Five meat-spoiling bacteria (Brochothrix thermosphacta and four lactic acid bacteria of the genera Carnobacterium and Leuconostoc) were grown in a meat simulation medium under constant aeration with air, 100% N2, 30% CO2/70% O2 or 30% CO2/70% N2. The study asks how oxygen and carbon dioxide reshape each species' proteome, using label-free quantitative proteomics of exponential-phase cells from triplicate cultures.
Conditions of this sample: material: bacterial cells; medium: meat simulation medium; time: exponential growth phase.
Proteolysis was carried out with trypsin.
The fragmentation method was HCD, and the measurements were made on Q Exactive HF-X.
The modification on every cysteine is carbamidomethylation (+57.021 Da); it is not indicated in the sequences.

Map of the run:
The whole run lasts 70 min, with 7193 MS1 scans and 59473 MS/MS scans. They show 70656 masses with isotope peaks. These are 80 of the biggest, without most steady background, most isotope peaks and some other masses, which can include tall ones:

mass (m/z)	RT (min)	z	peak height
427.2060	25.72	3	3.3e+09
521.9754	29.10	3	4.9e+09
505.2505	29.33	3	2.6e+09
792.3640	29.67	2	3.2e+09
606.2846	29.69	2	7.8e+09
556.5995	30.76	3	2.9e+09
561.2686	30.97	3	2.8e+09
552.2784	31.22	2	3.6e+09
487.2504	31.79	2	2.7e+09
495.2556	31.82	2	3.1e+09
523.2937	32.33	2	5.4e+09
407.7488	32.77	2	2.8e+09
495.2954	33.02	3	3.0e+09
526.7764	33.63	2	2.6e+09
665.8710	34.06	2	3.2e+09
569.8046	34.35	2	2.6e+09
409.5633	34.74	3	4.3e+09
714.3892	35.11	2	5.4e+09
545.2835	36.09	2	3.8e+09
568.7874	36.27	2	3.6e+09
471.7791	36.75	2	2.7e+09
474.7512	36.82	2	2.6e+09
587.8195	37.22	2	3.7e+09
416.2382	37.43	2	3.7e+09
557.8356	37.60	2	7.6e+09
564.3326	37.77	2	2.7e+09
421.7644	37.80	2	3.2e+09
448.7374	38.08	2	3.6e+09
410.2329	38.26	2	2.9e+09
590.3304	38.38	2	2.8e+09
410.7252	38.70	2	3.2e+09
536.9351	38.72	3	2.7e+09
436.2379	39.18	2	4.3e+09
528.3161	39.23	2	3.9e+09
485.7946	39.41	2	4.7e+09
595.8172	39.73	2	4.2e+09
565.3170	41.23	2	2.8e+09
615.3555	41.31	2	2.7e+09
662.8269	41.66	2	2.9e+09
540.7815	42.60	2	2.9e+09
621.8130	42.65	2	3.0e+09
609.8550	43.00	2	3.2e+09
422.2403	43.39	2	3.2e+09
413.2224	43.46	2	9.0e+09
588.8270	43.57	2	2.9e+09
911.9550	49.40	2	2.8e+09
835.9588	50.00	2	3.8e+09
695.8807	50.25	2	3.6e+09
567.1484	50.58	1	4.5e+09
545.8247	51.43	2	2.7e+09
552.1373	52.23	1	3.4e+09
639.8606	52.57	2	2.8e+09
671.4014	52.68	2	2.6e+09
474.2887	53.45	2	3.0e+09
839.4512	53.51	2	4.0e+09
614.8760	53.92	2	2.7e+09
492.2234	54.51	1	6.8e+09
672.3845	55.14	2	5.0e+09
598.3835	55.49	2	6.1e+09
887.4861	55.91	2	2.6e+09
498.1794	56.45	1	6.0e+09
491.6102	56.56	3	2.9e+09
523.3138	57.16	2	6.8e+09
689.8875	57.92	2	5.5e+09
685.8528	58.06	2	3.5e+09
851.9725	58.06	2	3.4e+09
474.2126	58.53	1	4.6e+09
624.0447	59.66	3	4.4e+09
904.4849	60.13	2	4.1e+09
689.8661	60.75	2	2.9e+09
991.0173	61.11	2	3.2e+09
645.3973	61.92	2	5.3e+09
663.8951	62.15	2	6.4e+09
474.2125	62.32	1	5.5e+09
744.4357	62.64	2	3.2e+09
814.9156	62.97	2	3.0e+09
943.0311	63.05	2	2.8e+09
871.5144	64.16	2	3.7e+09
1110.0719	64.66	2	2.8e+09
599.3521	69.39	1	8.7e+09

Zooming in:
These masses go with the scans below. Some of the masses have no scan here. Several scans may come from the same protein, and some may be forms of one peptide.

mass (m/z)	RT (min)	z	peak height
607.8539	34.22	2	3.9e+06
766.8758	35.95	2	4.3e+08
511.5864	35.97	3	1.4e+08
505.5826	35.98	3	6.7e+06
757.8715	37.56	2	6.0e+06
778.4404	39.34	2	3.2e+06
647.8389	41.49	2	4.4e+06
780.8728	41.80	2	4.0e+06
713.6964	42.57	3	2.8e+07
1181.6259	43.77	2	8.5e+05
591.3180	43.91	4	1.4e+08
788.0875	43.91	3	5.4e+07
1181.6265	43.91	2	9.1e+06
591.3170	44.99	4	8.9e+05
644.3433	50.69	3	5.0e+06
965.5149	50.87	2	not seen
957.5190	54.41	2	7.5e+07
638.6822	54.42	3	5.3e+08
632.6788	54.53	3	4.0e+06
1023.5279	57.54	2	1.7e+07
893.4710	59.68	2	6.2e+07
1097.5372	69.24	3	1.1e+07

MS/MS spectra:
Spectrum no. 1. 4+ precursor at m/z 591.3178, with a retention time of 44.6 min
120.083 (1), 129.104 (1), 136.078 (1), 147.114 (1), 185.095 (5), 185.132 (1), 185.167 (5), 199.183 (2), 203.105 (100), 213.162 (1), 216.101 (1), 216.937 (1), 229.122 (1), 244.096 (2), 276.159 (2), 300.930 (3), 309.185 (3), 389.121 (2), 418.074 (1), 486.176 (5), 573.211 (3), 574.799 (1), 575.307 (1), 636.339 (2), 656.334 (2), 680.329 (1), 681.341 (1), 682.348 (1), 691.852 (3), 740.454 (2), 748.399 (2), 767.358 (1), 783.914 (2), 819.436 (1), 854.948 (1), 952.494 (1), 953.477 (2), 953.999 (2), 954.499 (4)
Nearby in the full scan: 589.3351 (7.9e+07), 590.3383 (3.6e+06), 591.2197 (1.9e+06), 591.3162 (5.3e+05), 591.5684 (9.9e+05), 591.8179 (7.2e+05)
Candidates:
  IVNEPTAAALAYGLDKTDKDEK 0.99
Source protein: Chaperone protein DnaK (dnaK, A0A7Z8G4H6)
Assigned peaks:
a(2): 185.167
y(18)^2 isotope: 954.499
y(12)^2: 691.852
y(13)^2: 748.399
y(11)^2: 656.334
y(18)^2: 953.999
y(2): 276.159
y(14)^2: 783.914
y(18)^3: 636.339
y(15)^2: 819.436
b(2): 213.162
y(10)^2 isotope: 575.307
immonium Y: 136.078
y(16)^2: 854.948
y(1): 147.114
y(1)-18: 129.104
y(10)^2: 574.799

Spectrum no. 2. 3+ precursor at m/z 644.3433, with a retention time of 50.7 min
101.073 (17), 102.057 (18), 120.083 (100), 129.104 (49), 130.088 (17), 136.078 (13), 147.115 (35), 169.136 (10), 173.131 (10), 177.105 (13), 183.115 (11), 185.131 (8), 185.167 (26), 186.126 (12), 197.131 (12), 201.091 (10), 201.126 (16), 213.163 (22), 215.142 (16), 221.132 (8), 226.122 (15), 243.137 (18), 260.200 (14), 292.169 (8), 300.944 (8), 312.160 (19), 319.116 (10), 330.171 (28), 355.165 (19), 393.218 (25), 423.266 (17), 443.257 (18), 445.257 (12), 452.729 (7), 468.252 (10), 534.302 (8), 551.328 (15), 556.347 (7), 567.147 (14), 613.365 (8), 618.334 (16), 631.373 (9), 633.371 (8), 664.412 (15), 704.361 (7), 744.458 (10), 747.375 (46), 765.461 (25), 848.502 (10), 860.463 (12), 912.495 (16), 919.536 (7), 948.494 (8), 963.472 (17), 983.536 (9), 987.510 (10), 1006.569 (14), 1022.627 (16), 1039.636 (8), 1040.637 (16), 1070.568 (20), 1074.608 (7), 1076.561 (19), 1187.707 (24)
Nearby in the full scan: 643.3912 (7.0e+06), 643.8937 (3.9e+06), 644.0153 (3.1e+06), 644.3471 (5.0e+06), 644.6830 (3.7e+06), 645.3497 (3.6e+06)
Candidates:
  KYTPQEISAM[Oxidation]TLQYLK picked at isotope +1 0.90
Source protein: Chaperone protein DnaK (dnaK, A0A7Z8G4H6)
Assigned peaks:
y(1)-18: 129.104
b(6): 747.375
y(1): 147.115
int. EIS: 330.171
y(6): 765.461
b(3): 393.218
y(9): 1070.568
int. PQE: 355.165
int. EIS-18: 312.160
immonium E: 102.057
y(1)-17: 130.088
y(3): 423.266
immonium Q: 101.073
y(7): 912.495
b(5): 618.334
y(5): 664.412
y(4): 551.328
y(2): 260.200
y(9)-64: 1006.569
immonium Y: 136.078
b(7): 860.463
y(7)-64: 848.502
int. PQEI: 468.252
y(8): 983.536
y(4)-17: 534.302
b(2): 292.169
y(8)-64: 919.536

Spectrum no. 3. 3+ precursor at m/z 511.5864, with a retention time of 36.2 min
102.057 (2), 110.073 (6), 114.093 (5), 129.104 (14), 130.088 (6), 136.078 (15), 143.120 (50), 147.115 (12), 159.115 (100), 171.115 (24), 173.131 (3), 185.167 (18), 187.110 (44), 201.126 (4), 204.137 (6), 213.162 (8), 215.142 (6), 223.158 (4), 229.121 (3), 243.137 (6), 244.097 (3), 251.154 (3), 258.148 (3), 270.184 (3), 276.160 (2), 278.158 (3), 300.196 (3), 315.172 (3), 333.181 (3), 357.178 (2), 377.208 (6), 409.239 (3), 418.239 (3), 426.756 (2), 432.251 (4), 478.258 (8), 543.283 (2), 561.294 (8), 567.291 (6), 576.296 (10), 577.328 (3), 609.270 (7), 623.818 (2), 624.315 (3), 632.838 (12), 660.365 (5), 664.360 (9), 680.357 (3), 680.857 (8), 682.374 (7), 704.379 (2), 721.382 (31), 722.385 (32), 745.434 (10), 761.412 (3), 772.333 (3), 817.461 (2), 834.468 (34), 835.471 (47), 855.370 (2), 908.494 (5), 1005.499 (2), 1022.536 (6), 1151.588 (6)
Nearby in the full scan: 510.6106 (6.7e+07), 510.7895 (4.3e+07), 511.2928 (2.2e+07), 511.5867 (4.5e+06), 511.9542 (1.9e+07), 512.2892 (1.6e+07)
Candidates:
  HIGEDGYTVEVEGK 0.99
Source protein: Chaperone protein DnaK (dnaK, A0A7Z8G4H6)
Assigned peaks:
y(2)-17: 187.110
immonium Y: 136.078
y(1)-18: 129.104
y(1): 147.115
y(5): 561.294
b(6): 609.270
y(1)-17: 130.088
immonium H: 110.073
y(2): 204.137
y(6): 660.365
y(4): 432.251
a(2): 223.158
y(7): 761.412
b(2): 251.154
y(3): 333.181
y(3)-18: 315.172
b(7): 772.333
immonium E: 102.057
b(8)-18: 855.370
y(5)-18: 543.283
Probable co-eluting peptide: SVLGSVTTEK, 2+, precursor 510.79. Ions: y(2) 276.160, b(3) 300.196, y(3) 377.208, y(4) 478.258, y(5) 577.328, y(6) 664.360, y(7) 721.382, y(8) 834.468

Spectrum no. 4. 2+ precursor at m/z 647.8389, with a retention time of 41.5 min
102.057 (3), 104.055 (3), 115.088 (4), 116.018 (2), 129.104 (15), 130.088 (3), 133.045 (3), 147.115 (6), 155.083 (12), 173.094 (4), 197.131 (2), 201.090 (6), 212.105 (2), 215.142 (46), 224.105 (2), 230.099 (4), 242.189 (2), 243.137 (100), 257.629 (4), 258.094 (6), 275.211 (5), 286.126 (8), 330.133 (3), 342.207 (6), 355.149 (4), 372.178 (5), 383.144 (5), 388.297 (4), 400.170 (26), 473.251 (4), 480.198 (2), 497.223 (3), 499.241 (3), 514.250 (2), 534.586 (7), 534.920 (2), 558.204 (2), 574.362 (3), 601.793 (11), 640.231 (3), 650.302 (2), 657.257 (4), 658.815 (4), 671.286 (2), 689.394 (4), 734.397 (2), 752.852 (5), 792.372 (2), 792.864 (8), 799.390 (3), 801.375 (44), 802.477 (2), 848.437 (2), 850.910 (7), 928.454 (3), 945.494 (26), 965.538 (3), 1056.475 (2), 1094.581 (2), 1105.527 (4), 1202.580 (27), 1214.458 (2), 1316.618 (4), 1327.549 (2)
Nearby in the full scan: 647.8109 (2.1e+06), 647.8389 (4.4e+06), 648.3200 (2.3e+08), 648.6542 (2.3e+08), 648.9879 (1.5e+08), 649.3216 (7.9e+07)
Candidates:
  AEEYLGEKVEK 0.80
  something unlisted 0.20
Source protein: Chaperone protein DnaK (dnaK, A0A7Z8G4H6), if the peptide is right
Assigned peaks:
y(1)-18: 129.104
b(2): 201.090
y(1): 147.115
y(6): 689.394
a(2): 173.094
immonium E: 102.057
b(3): 330.133
y(1)-17: 130.088
y(8): 965.538
y(7): 802.477
y(9): 1094.581

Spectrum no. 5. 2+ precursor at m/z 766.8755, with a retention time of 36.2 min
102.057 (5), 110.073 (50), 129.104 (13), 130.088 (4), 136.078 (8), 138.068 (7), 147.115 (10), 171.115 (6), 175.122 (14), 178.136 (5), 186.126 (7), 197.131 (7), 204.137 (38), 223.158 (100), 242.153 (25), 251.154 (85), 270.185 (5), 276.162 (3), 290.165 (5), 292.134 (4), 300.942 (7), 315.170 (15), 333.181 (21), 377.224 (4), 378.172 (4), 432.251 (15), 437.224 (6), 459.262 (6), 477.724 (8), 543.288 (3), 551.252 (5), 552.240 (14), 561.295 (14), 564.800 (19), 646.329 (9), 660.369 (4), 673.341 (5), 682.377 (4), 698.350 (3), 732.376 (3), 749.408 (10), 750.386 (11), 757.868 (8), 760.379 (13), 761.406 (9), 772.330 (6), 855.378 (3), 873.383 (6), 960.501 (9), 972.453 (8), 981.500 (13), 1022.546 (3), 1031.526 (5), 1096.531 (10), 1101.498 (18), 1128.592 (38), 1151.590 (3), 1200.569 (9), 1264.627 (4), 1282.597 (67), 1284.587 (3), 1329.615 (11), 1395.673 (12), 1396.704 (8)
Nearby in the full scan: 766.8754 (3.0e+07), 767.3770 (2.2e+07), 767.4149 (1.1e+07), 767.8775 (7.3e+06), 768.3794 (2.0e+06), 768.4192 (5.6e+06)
Same neutral mass as scan 3, at another charge and at about the same time. Shared peaks include that scan's b(2), b(7), y(1), y(2), y(3), y(4), y(5) and y(6).
Candidates:
  HIGEDGYTVEVEGK 0.99
Source protein: Chaperone protein DnaK (dnaK, A0A7Z8G4H6)
Assigned peaks:
a(2): 223.158
b(2): 251.154
y(12): 1282.597
immonium H: 110.073
y(2): 204.137
y(3): 333.181
b(10): 1101.498
y(4): 432.251
y(3)-18: 315.170
y(5): 561.295
y(9): 981.500
y(1)-18: 129.104
y(13): 1395.673
b(12): 1329.615
y(1): 147.115
y(10): 1096.531
b(11): 1200.569
b(9)-18^2: 477.724
prec-18^2: 757.868
b(9): 972.453
immonium Y: 136.078
y(2)-18: 186.126
b(7): 772.330
int. IG: 171.115
b(4): 437.224
b(8): 873.383
b(10)^2: 551.252
immonium E: 102.057
b(3)-18: 290.165
y(1)-17: 130.088
y(6): 660.369
y(5)-18: 543.288
b(8)-18: 855.378
y(13)^2: 698.350

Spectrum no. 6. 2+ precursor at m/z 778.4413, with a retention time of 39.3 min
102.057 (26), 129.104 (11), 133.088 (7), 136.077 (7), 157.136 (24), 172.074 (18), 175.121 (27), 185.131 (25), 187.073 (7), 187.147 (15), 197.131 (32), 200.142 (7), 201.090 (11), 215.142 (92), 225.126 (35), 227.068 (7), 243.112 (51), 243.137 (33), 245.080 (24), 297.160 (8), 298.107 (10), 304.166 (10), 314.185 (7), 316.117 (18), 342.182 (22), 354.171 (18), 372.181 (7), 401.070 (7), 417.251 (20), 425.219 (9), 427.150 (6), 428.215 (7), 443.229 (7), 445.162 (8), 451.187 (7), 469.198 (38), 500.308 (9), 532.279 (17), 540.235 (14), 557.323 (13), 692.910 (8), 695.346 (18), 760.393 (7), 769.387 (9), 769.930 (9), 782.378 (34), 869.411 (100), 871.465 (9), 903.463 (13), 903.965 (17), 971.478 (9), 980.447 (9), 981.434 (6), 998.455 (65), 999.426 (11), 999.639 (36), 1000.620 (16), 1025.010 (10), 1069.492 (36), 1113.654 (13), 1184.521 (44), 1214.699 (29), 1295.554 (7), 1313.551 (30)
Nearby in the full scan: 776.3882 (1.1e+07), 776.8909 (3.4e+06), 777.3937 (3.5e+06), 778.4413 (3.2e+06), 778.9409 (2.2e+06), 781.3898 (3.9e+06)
Candidates:
  [Carbamyl]-QAVTNPNTIASIKR 0.90
Source protein: Chaperone protein DnaK (dnaK, A0A7Z8G4H6)
Assigned peaks:
b(2): 243.112
y(11): 1214.699
y(1): 175.121
b(3): 342.182
b(1): 172.074
y(10): 1113.654
prec-17^2: 769.930
y(9)^2: 500.308
b(4)-18: 425.219
y(13)^2: 692.910
a(3): 314.185
b(4): 443.229

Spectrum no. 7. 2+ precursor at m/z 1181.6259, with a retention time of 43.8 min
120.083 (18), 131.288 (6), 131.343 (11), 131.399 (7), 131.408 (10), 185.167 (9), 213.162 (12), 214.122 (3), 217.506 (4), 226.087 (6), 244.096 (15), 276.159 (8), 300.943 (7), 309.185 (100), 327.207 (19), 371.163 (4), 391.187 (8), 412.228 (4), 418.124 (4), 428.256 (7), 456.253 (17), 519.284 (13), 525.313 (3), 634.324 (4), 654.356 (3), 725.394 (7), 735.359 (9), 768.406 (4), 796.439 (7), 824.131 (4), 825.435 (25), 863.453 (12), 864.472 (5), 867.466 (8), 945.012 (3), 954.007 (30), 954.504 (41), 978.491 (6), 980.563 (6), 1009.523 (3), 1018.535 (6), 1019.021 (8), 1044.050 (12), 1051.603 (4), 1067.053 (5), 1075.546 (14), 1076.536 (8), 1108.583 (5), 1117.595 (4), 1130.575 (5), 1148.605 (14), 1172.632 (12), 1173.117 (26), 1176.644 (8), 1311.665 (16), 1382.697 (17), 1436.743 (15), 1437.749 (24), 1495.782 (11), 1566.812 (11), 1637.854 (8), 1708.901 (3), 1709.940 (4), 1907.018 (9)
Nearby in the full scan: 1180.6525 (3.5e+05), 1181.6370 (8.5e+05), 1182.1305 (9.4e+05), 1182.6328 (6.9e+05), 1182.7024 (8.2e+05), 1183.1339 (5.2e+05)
Same neutral mass as scan 1, at another charge. Recurring here: that scan's b(2), y(2) and y(18)^2.
Candidates:
  IVNEPTAAALAYGLDKTDKDEK 0.99
Source protein: Chaperone protein DnaK (dnaK, A0A7Z8G4H6)
Assigned peaks:
y(18)^2 isotope: 954.504
y(18)^2: 954.007
prec-17^2: 1173.117
b(3): 327.207
b(4): 456.253
y(12): 1382.697
y(11): 1311.665
y(20)^2: 1075.546
y(10): 1148.605
y(4): 519.284
y(7): 863.453
b(20)^2: 1044.050
b(2): 213.162
prec-18^2: 1172.632
y(14): 1566.812
y(13): 1495.782
y(18): 1907.018
a(2): 185.167
y(6): 735.359
y(2): 276.159
y(15): 1637.854
b(9): 867.466
y(3): 391.187
a(4): 428.256
b(7): 725.394
b(8): 796.439
y(8): 978.491
b(10): 980.563
y(19)^2: 1018.535
b(21)^2: 1108.583
y(10)-18: 1130.575
b(11): 1051.603
y(18)-18^2: 945.012
int. PTAAAL: 525.313
y(16): 1708.901
y(19)-18^2: 1009.523
b(6): 654.356
int. AAA: 214.122

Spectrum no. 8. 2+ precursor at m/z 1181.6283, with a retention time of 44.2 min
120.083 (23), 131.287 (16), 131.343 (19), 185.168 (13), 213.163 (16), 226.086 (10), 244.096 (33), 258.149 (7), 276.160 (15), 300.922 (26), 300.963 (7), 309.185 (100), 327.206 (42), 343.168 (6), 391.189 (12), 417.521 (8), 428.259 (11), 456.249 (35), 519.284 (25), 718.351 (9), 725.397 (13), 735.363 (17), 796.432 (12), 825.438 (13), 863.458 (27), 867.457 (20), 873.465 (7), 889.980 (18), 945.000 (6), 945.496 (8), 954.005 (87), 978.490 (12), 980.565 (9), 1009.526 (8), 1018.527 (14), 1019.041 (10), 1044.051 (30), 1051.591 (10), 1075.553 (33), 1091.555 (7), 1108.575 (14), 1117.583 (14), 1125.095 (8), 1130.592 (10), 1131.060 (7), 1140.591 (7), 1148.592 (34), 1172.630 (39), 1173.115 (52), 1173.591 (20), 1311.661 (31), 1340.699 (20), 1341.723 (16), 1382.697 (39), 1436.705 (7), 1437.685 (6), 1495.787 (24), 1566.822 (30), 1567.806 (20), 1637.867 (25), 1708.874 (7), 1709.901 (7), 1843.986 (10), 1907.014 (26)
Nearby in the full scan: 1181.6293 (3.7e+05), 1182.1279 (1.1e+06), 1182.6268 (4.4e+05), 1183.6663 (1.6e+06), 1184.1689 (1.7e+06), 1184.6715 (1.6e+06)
The same neutral mass as scan 1, in a different charge state and at about the same time. Recurring here: that scan's b(2), y(2) and y(18)^2.
Candidates:
  IVNEPTAAALAYGLDKTDKDEK 0.99
Source protein: Chaperone protein DnaK (dnaK, A0A7Z8G4H6)
Assigned peaks:
y(18)^2: 954.005
prec-17^2: 1173.115
b(3): 327.206
y(12): 1382.697
prec-18^2: 1172.630
b(4): 456.249
y(10): 1148.592
y(20)^2: 1075.553
int. NE: 244.096
y(11): 1311.661
b(20)^2: 1044.051
y(14): 1566.822
y(7): 863.458
y(18): 1907.014
y(4): 519.284
y(15): 1637.867
y(13): 1495.787
y(6): 735.363
b(2): 213.163
y(2): 276.160
y(19)^2: 1018.527
b(21)^2: 1108.575
b(7): 725.397
a(2): 185.168
y(8): 978.490
y(3): 391.189
b(8): 796.432
a(4): 428.259
b(18): 1843.986
int. NE-18: 226.086
b(11): 1051.591
y(10)-18: 1130.592
b(10): 980.565
y(18)-17^2: 945.496
y(21)^2: 1125.095
y(19)-18^2: 1009.526
y(2)-18: 258.149
int. VNE: 343.168
y(18)-18^2: 945.000

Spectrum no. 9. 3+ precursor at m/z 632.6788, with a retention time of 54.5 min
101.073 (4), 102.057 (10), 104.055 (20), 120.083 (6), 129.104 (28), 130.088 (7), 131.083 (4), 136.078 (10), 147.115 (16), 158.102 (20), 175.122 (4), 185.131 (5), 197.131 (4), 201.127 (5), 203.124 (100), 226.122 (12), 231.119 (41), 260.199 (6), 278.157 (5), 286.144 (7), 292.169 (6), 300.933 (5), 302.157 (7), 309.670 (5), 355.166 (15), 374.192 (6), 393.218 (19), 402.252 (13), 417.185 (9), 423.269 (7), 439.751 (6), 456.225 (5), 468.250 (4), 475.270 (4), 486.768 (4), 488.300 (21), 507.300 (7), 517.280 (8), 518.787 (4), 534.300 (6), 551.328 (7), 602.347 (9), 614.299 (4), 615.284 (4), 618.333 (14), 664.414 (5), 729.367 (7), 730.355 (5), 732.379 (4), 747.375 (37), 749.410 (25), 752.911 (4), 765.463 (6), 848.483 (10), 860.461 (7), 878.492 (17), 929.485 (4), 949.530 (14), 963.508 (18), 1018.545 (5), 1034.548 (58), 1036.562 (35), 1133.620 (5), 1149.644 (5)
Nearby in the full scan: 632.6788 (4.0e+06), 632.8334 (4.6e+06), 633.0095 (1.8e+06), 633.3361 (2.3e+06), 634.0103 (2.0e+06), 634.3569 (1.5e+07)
Candidates:
  KYTPQEISAMT[Dehydrated]LQYLK 0.30
  something unlisted 0.70
Source protein: Chaperone protein DnaK (dnaK, A0A7Z8G4H6), if the peptide is right
Assigned peaks:
b(6): 747.375
y(9): 1036.562
y(1)-18: 129.104
immonium M: 104.055
b(3): 393.218
y(7): 878.492
y(1): 147.115
int. PQE: 355.166
b(5): 618.333
y(8): 949.530
immonium Y: 136.078
immonium E: 102.057
b(7): 860.461
y(1)-17: 130.088
b(6)-18: 729.367
y(3): 423.269
y(4): 551.328
b(2): 292.169
y(4)-17: 534.300
y(2): 260.199
y(7)^2: 439.751
b(6)^2: 374.192
y(5): 664.414
b(6)-17: 730.355
y(9)-18: 1018.545
b(5)^2: 309.670
y(10): 1149.644
y(9)^2: 518.787
int. PQEI: 468.250
b(8)-18: 929.485
immonium Q: 101.073
y(8)^2: 475.270

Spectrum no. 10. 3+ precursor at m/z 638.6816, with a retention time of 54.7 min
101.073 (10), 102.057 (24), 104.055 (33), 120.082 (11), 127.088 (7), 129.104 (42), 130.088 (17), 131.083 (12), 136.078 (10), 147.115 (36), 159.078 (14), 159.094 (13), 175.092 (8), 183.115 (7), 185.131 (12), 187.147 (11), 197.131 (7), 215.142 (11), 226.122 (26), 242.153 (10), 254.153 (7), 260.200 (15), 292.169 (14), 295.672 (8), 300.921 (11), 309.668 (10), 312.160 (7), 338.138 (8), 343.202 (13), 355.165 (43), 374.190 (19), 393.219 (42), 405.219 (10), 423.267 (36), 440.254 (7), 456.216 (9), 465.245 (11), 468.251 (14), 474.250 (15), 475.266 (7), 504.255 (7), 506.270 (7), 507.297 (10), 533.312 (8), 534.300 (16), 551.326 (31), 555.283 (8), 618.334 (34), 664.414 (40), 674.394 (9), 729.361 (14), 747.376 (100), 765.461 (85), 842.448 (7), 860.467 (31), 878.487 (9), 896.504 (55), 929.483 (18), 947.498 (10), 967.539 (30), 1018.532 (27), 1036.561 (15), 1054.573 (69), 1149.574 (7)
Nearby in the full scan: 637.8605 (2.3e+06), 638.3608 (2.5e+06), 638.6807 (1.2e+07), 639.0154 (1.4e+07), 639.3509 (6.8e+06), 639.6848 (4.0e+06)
Candidates:
  KYTPQEISAMTLQYLK 0.99
Source protein: Chaperone protein DnaK (dnaK, A0A7Z8G4H6)
Assigned peaks:
b(6): 747.376
y(6): 765.461
y(9): 1054.573
y(7): 896.504
int. PQE: 355.165
b(3): 393.219
y(1)-18: 129.104
y(5): 664.414
y(3): 423.267
y(1): 147.115
b(5): 618.334
immonium M: 104.055
y(4): 551.326
b(7): 860.467
y(8): 967.539
b(9): 1018.532
int. PQ: 226.122
immonium E: 102.057
b(6)^2: 374.190
b(8)-18: 929.483
y(1)-17: 130.088
y(4)-17: 534.300
b(8)^2: 474.250
y(2): 260.200
y(9)-18: 1036.561
int. PQEI: 468.251
int. SA: 159.078
b(2): 292.169
b(6)-18: 729.361
int. TLQ: 343.202
int. SA-28: 131.083
b(8)-18^2: 465.245
int. TL: 215.142
int. TL-28: 187.147
int. LQY: 405.219
b(5)^2: 309.668
immonium Y: 136.078
immonium Q: 101.073
b(8): 947.498
int. LQ: 242.153
int. TPQE: 456.216
y(7)-18: 878.487
int. PQEIS: 555.283
y(4)-18: 533.312
y(8)-18^2: 475.266
b(7)-18: 842.448
int. TLQY: 506.270
b(10): 1149.574
int. TL-18: 197.131

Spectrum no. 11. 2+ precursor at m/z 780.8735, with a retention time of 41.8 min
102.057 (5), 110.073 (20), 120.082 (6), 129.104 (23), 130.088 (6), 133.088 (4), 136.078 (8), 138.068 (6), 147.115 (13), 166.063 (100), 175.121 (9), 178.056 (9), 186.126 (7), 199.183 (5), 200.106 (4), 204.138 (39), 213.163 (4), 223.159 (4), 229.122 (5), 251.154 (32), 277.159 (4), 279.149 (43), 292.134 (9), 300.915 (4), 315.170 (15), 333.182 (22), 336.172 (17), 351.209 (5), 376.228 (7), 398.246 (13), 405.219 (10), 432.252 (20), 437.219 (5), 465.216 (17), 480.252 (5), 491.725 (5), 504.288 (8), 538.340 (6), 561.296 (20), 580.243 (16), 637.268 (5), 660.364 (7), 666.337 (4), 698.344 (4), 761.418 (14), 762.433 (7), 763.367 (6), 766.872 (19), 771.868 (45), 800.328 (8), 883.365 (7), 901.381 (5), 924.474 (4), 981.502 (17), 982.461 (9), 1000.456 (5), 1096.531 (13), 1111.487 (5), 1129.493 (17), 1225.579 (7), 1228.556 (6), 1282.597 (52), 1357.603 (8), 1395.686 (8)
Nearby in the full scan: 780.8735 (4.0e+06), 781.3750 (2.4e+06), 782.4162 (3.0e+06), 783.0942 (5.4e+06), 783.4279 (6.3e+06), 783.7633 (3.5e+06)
Relative to scan 3, this peptide measures about 28.00 Da heavier. Recurring here: scan 3's y(1), y(2), y(3), y(4), y(5), y(6) and y(7). Moved by the same mass: that scan's b(2) to 279.149, b(6) to 637.268, b(7) to 800.328.
Candidates:
  [Formyl]-HIGEDGYTVEVEGK 0.80
  something unlisted 0.20
Source protein: Chaperone protein DnaK (dnaK, A0A7Z8G4H6), if the peptide is right
Assigned peaks:
b(1): 166.063
y(12): 1282.597
prec-18^2: 771.868
b(2): 279.149
y(2): 204.138
a(2): 251.154
y(1)-18: 129.104
y(3): 333.182
y(4): 432.252
y(5): 561.296
immonium H: 110.073
b(4): 465.216
y(9): 981.502
b(3): 336.172
b(10): 1129.493
b(5): 580.243
y(3)-18: 315.170
y(7): 761.418
y(10): 1096.531
y(1): 147.115
y(13): 1395.686
b(7): 800.328
immonium Y: 136.078
b(12): 1357.603
y(11): 1225.579
y(6): 660.364
y(2)-18: 186.126
b(8)-18: 883.365
b(11): 1228.556
y(1)-17: 130.088
a(1): 138.068
b(6): 637.268
b(9): 1000.456
a(4): 437.219
b(10)-18: 1111.487
b(8): 901.381
immonium E: 102.057
int. VE: 229.122
b(9)-18^2: 491.725
y(8): 924.474
y(13)^2: 698.344

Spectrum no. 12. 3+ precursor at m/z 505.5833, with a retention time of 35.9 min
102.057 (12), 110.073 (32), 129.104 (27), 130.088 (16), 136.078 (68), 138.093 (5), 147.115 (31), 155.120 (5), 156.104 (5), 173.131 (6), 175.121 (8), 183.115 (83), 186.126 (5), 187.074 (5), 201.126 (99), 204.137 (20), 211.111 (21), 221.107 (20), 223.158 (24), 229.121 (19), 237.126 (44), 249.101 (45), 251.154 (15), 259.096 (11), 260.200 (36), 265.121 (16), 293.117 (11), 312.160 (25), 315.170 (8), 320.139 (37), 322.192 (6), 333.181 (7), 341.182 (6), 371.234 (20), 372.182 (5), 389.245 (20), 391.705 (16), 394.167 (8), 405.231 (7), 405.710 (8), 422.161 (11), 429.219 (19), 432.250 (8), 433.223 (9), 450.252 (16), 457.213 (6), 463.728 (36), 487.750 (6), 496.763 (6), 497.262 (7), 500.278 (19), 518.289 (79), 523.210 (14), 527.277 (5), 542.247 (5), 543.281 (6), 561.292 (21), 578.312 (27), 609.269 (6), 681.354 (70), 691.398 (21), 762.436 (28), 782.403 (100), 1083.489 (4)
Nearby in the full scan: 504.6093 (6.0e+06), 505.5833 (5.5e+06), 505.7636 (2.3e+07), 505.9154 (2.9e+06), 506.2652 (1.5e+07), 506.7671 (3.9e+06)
Against scan 5, the neutral mass is about 18.01 Da lighter. The peaks in common include that scan's b(2), y(1), y(2), y(3), y(4) and y(5). Moved by the same mass, divided by the ion's charge: scan 5's b(10) to 1083.489, b(10)^2 to 542.247.
Candidates:
  HIGEDGYT[Dehydrated]VEVEGK 0.65
  HIGED[Dehydrated]GYTVEVEGK 0.05
  something unlisted 0.30
These differ only in where the modification sits.
Source protein: Chaperone protein DnaK (dnaK, A0A7Z8G4H6), if the peptide is right
Assigned peaks (first sequence):
immonium Y: 136.078
immonium H: 110.073
y(1): 147.115
y(1)-18: 129.104
a(2): 223.158
y(5): 561.292
y(2): 204.137
y(1)-17: 130.088
b(2): 251.154
immonium E: 102.057
y(4): 432.250
y(3)-18: 315.170
y(3): 333.181
y(5)-18: 543.281
b(6): 609.269
b(10)^2: 542.247
y(2)-18: 186.126
b(10): 1083.489

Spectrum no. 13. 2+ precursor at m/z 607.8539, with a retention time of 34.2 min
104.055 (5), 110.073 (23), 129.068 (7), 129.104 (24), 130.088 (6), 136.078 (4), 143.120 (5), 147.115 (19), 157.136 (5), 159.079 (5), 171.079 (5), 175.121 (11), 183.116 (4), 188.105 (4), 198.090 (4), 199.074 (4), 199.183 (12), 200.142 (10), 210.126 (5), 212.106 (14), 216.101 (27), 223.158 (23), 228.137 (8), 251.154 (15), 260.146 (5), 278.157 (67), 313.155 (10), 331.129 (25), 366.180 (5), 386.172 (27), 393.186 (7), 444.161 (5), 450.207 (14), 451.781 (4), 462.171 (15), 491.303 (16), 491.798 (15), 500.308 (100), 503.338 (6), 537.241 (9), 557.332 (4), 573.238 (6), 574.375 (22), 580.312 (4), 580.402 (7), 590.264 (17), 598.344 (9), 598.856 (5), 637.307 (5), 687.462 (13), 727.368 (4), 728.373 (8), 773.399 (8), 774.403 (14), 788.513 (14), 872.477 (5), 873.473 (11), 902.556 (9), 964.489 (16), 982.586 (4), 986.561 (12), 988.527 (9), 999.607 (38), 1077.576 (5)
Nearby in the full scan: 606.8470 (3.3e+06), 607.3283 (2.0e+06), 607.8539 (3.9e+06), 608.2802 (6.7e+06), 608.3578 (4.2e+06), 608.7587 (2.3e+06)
Candidates:
  TNPNTIASIKR 0.99
Source protein: Chaperone protein DnaK (dnaK, A0A7Z8G4H6)
Assigned peaks:
y(9)^2: 500.308
y(9): 999.607
b(2): 216.101
y(5): 574.375
y(9)-18^2: 491.303
y(9)-17^2: 491.798
y(7): 788.513
y(6): 687.462
y(1): 175.121
b(3): 313.155
y(8): 902.556
y(4): 503.338
y(10)^2: 557.332
b(2)-18: 198.090
y(9)-17: 982.586
a(2): 188.105
b(2)-17: 199.074
y(8)^2: 451.781

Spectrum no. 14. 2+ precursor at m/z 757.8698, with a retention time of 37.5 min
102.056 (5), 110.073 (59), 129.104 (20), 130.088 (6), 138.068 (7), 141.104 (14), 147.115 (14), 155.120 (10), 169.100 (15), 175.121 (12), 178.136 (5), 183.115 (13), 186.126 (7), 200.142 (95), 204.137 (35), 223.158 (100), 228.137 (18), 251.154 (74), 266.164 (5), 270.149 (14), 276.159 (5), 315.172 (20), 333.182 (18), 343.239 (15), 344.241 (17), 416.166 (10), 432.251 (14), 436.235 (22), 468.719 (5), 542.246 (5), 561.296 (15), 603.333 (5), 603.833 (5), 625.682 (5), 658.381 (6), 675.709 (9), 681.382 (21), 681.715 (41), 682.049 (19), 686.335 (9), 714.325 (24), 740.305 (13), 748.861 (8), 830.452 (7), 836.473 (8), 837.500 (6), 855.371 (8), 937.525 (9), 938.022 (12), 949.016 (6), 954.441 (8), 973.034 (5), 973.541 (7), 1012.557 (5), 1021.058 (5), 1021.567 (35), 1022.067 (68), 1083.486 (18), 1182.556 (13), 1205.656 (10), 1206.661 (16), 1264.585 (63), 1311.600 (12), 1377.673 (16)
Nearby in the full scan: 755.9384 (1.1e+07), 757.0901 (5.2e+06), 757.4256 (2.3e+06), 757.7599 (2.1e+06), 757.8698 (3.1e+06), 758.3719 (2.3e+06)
Candidates:
  HIGEDGYT[Dehydrated]VEVEGK 0.35
  HIGED[Dehydrated]GYTVEVEGK 0.35
  HIGE[Dehydrated]DGYTVEVEGK 0.15
  something unlisted 0.15
These differ only in where the modification sits.
Source protein: Chaperone protein DnaK (dnaK, A0A7Z8G4H6)
Assigned peaks (first sequence):
a(2): 223.158
b(2): 251.154
y(12): 1264.585
immonium H: 110.073
y(2): 204.137
y(1)-18: 129.104
y(3)-18: 315.172
b(10): 1083.486
y(3): 333.182
y(13): 1377.673
y(5): 561.296
y(1): 147.115
y(4): 432.251
int. T[Dehydrated]V: 183.115
b(11): 1182.556
b(12): 1311.600
int. T[Dehydrated]V-28: 155.120
b(8): 855.371
b(9): 954.441
prec-18^2: 748.861
y(2)-18: 186.126
y(1)-17: 130.088
b(10)^2: 542.246
immonium E: 102.056
b(9)-18^2: 468.719

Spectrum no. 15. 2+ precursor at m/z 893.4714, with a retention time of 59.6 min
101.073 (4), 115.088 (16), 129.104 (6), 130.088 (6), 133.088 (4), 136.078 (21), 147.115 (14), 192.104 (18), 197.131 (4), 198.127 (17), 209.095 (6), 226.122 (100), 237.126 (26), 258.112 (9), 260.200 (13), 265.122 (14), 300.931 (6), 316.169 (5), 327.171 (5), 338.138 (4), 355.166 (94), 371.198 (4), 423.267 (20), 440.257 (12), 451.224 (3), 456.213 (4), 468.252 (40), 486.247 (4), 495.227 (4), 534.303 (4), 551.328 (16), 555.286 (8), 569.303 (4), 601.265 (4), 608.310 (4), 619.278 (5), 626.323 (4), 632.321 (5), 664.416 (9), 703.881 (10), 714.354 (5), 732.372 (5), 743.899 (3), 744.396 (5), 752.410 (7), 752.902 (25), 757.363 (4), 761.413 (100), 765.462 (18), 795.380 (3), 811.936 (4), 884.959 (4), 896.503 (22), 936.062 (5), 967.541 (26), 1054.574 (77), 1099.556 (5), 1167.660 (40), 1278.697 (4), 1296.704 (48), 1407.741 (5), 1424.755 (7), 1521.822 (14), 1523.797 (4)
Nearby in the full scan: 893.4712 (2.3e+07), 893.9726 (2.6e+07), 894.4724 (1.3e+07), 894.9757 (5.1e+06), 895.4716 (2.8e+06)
Compared with scan 10, the neutral mass is about 128.09 Da lighter. Shared peaks include that scan's y(2), y(3), y(4), y(5), y(6), y(7), y(8) and y(9). Moved by the same mass: that scan's b(3) to 265.122 (b(2) here), b(6) to 619.278 (b(5) here), b(7) to 732.372 (b(6) here).
Candidates:
  YTPQEISAMTLQYLK 0.99
Source protein: Chaperone protein DnaK (dnaK, A0A7Z8G4H6)
Assigned peaks:
y(13)^2: 761.413
int. PQ: 226.122
int. PQE: 355.166
y(9): 1054.574
y(11): 1296.704
int. PQEI: 468.252
y(10): 1167.660
a(2): 237.126
y(8): 967.541
y(13)-17^2: 752.902
y(7): 896.503
immonium Y: 136.078
y(3): 423.267
y(6): 765.462
int. PQ-28: 198.127
y(4): 551.328
y(13): 1521.822
y(1): 147.115
b(2): 265.122
y(2): 260.200
y(12)-18^2: 703.881
int. QE: 258.112
y(5): 664.416
int. PQEIS: 555.286
y(13)-18^2: 752.410
y(12): 1424.755
y(1)-18: 129.104
y(1)-17: 130.088
int. TPQ: 327.171
b(6)-18: 714.354
b(5): 619.278
b(6): 732.372
y(12)-17: 1407.741
y(14)^2: 811.936
y(4)-17: 534.303
immonium Q: 101.073
int. TPQE: 456.213
b(5)-18: 601.265
int. QEI: 371.198
int. PQEISA: 626.323
prec-17^2: 884.959
y(11)-18: 1278.697

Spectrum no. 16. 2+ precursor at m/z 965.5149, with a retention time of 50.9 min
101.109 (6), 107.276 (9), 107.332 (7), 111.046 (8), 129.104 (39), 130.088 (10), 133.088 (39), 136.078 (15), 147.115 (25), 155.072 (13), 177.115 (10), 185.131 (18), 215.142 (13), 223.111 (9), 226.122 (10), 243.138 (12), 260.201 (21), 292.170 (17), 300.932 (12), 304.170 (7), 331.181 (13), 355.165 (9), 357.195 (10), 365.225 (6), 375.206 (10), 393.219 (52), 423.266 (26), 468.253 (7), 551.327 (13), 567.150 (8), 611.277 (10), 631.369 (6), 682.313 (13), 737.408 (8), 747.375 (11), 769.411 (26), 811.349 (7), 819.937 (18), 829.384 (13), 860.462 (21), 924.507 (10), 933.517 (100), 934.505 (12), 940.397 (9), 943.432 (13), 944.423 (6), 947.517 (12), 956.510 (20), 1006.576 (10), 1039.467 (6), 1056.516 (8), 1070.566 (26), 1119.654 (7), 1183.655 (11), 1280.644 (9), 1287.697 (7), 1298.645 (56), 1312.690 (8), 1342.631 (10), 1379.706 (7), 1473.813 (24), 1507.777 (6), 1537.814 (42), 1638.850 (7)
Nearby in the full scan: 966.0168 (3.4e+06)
Against scan 10, the neutral mass is about 15.99 Da heavier. Recurring here: that scan's b(2), b(3), b(6), b(7), y(1), y(2), y(3) and y(4). Shifted by that mass: scan 10's y(9) to 1070.566.
Candidates:
  KYTPQEISAM[Oxidation]TLQYLK 0.99
Source protein: Chaperone protein DnaK (dnaK, A0A7Z8G4H6)
Assigned peaks:
prec-64^2: 933.517
b(3): 393.219
y(13): 1537.814
y(1)-18: 129.104
y(9): 1070.566
y(3): 423.266
y(13)^2: 769.411
y(1): 147.115
y(13)-64: 1473.813
y(2): 260.201
b(7): 860.462
prec-18^2: 956.510
y(14)^2: 819.937
b(2): 292.170
immonium Y: 136.078
y(4): 551.327
y(10): 1183.655
b(6): 747.375
y(9)-64: 1006.576
y(1)-17: 130.088
b(3)-18: 375.206
int. PQE: 355.165
y(13)-64^2: 737.408
y(11): 1312.690
int. PQEI: 468.253
b(12): 1379.706
y(14): 1638.850
y(10)-64: 1119.654
a(3): 365.225
b(13): 1507.777
a(1): 101.109

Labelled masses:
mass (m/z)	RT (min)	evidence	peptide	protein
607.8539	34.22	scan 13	TNPNTIASIKR	dnaK
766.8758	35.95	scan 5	HIGEDGYTVEVEGK	dnaK
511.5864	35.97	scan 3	HIGEDGYTVEVEGK	dnaK
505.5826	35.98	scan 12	HIGEDGYT[Dehydrated]VEVEGK (uncertain)	dnaK, if the peptide is right
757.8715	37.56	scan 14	HIGEDGYT[Dehydrated]VEVEGK (site uncertain)	dnaK
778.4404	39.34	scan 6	[Carbamyl]-QAVTNPNTIASIKR	dnaK
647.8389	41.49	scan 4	AEEYLGEKVEK (uncertain)	dnaK, if the peptide is right
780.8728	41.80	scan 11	[Formyl]-HIGEDGYTVEVEGK (uncertain)	dnaK, if the peptide is right
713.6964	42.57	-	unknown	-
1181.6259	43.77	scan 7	IVNEPTAAALAYGLDKTDKDEK	dnaK
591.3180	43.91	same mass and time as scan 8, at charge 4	IVNEPTAAALAYGLDKTDKDEK	dnaK
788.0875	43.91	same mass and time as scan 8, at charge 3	IVNEPTAAALAYGLDKTDKDEK	dnaK
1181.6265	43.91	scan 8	IVNEPTAAALAYGLDKTDKDEK	dnaK
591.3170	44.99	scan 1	IVNEPTAAALAYGLDKTDKDEK	dnaK
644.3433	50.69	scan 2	KYTPQEISAM[Oxidation]TLQYLK picked at isotope +1	dnaK
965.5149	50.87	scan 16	KYTPQEISAM[Oxidation]TLQYLK	dnaK
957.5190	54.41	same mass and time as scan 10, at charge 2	KYTPQEISAMTLQYLK	dnaK
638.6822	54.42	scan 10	KYTPQEISAMTLQYLK	dnaK
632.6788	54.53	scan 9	KYTPQEISAMT[Dehydrated]LQYLK (only a guess)	dnaK, if the peptide is right
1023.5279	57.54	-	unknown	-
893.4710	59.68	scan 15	YTPQEISAMTLQYLK	dnaK
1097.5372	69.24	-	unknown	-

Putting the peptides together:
- Scans 1, 2, 3, 5, 6, 7, 8, 10, 13, 14, 15 and 16: 6 peptides of Chaperone protein DnaK (dnaK, A0A7Z8G4H6). These scans cover residues 56-99 and 143-164 of its 608 residues. Scans 4, 9, 11 and 12 may belong here too.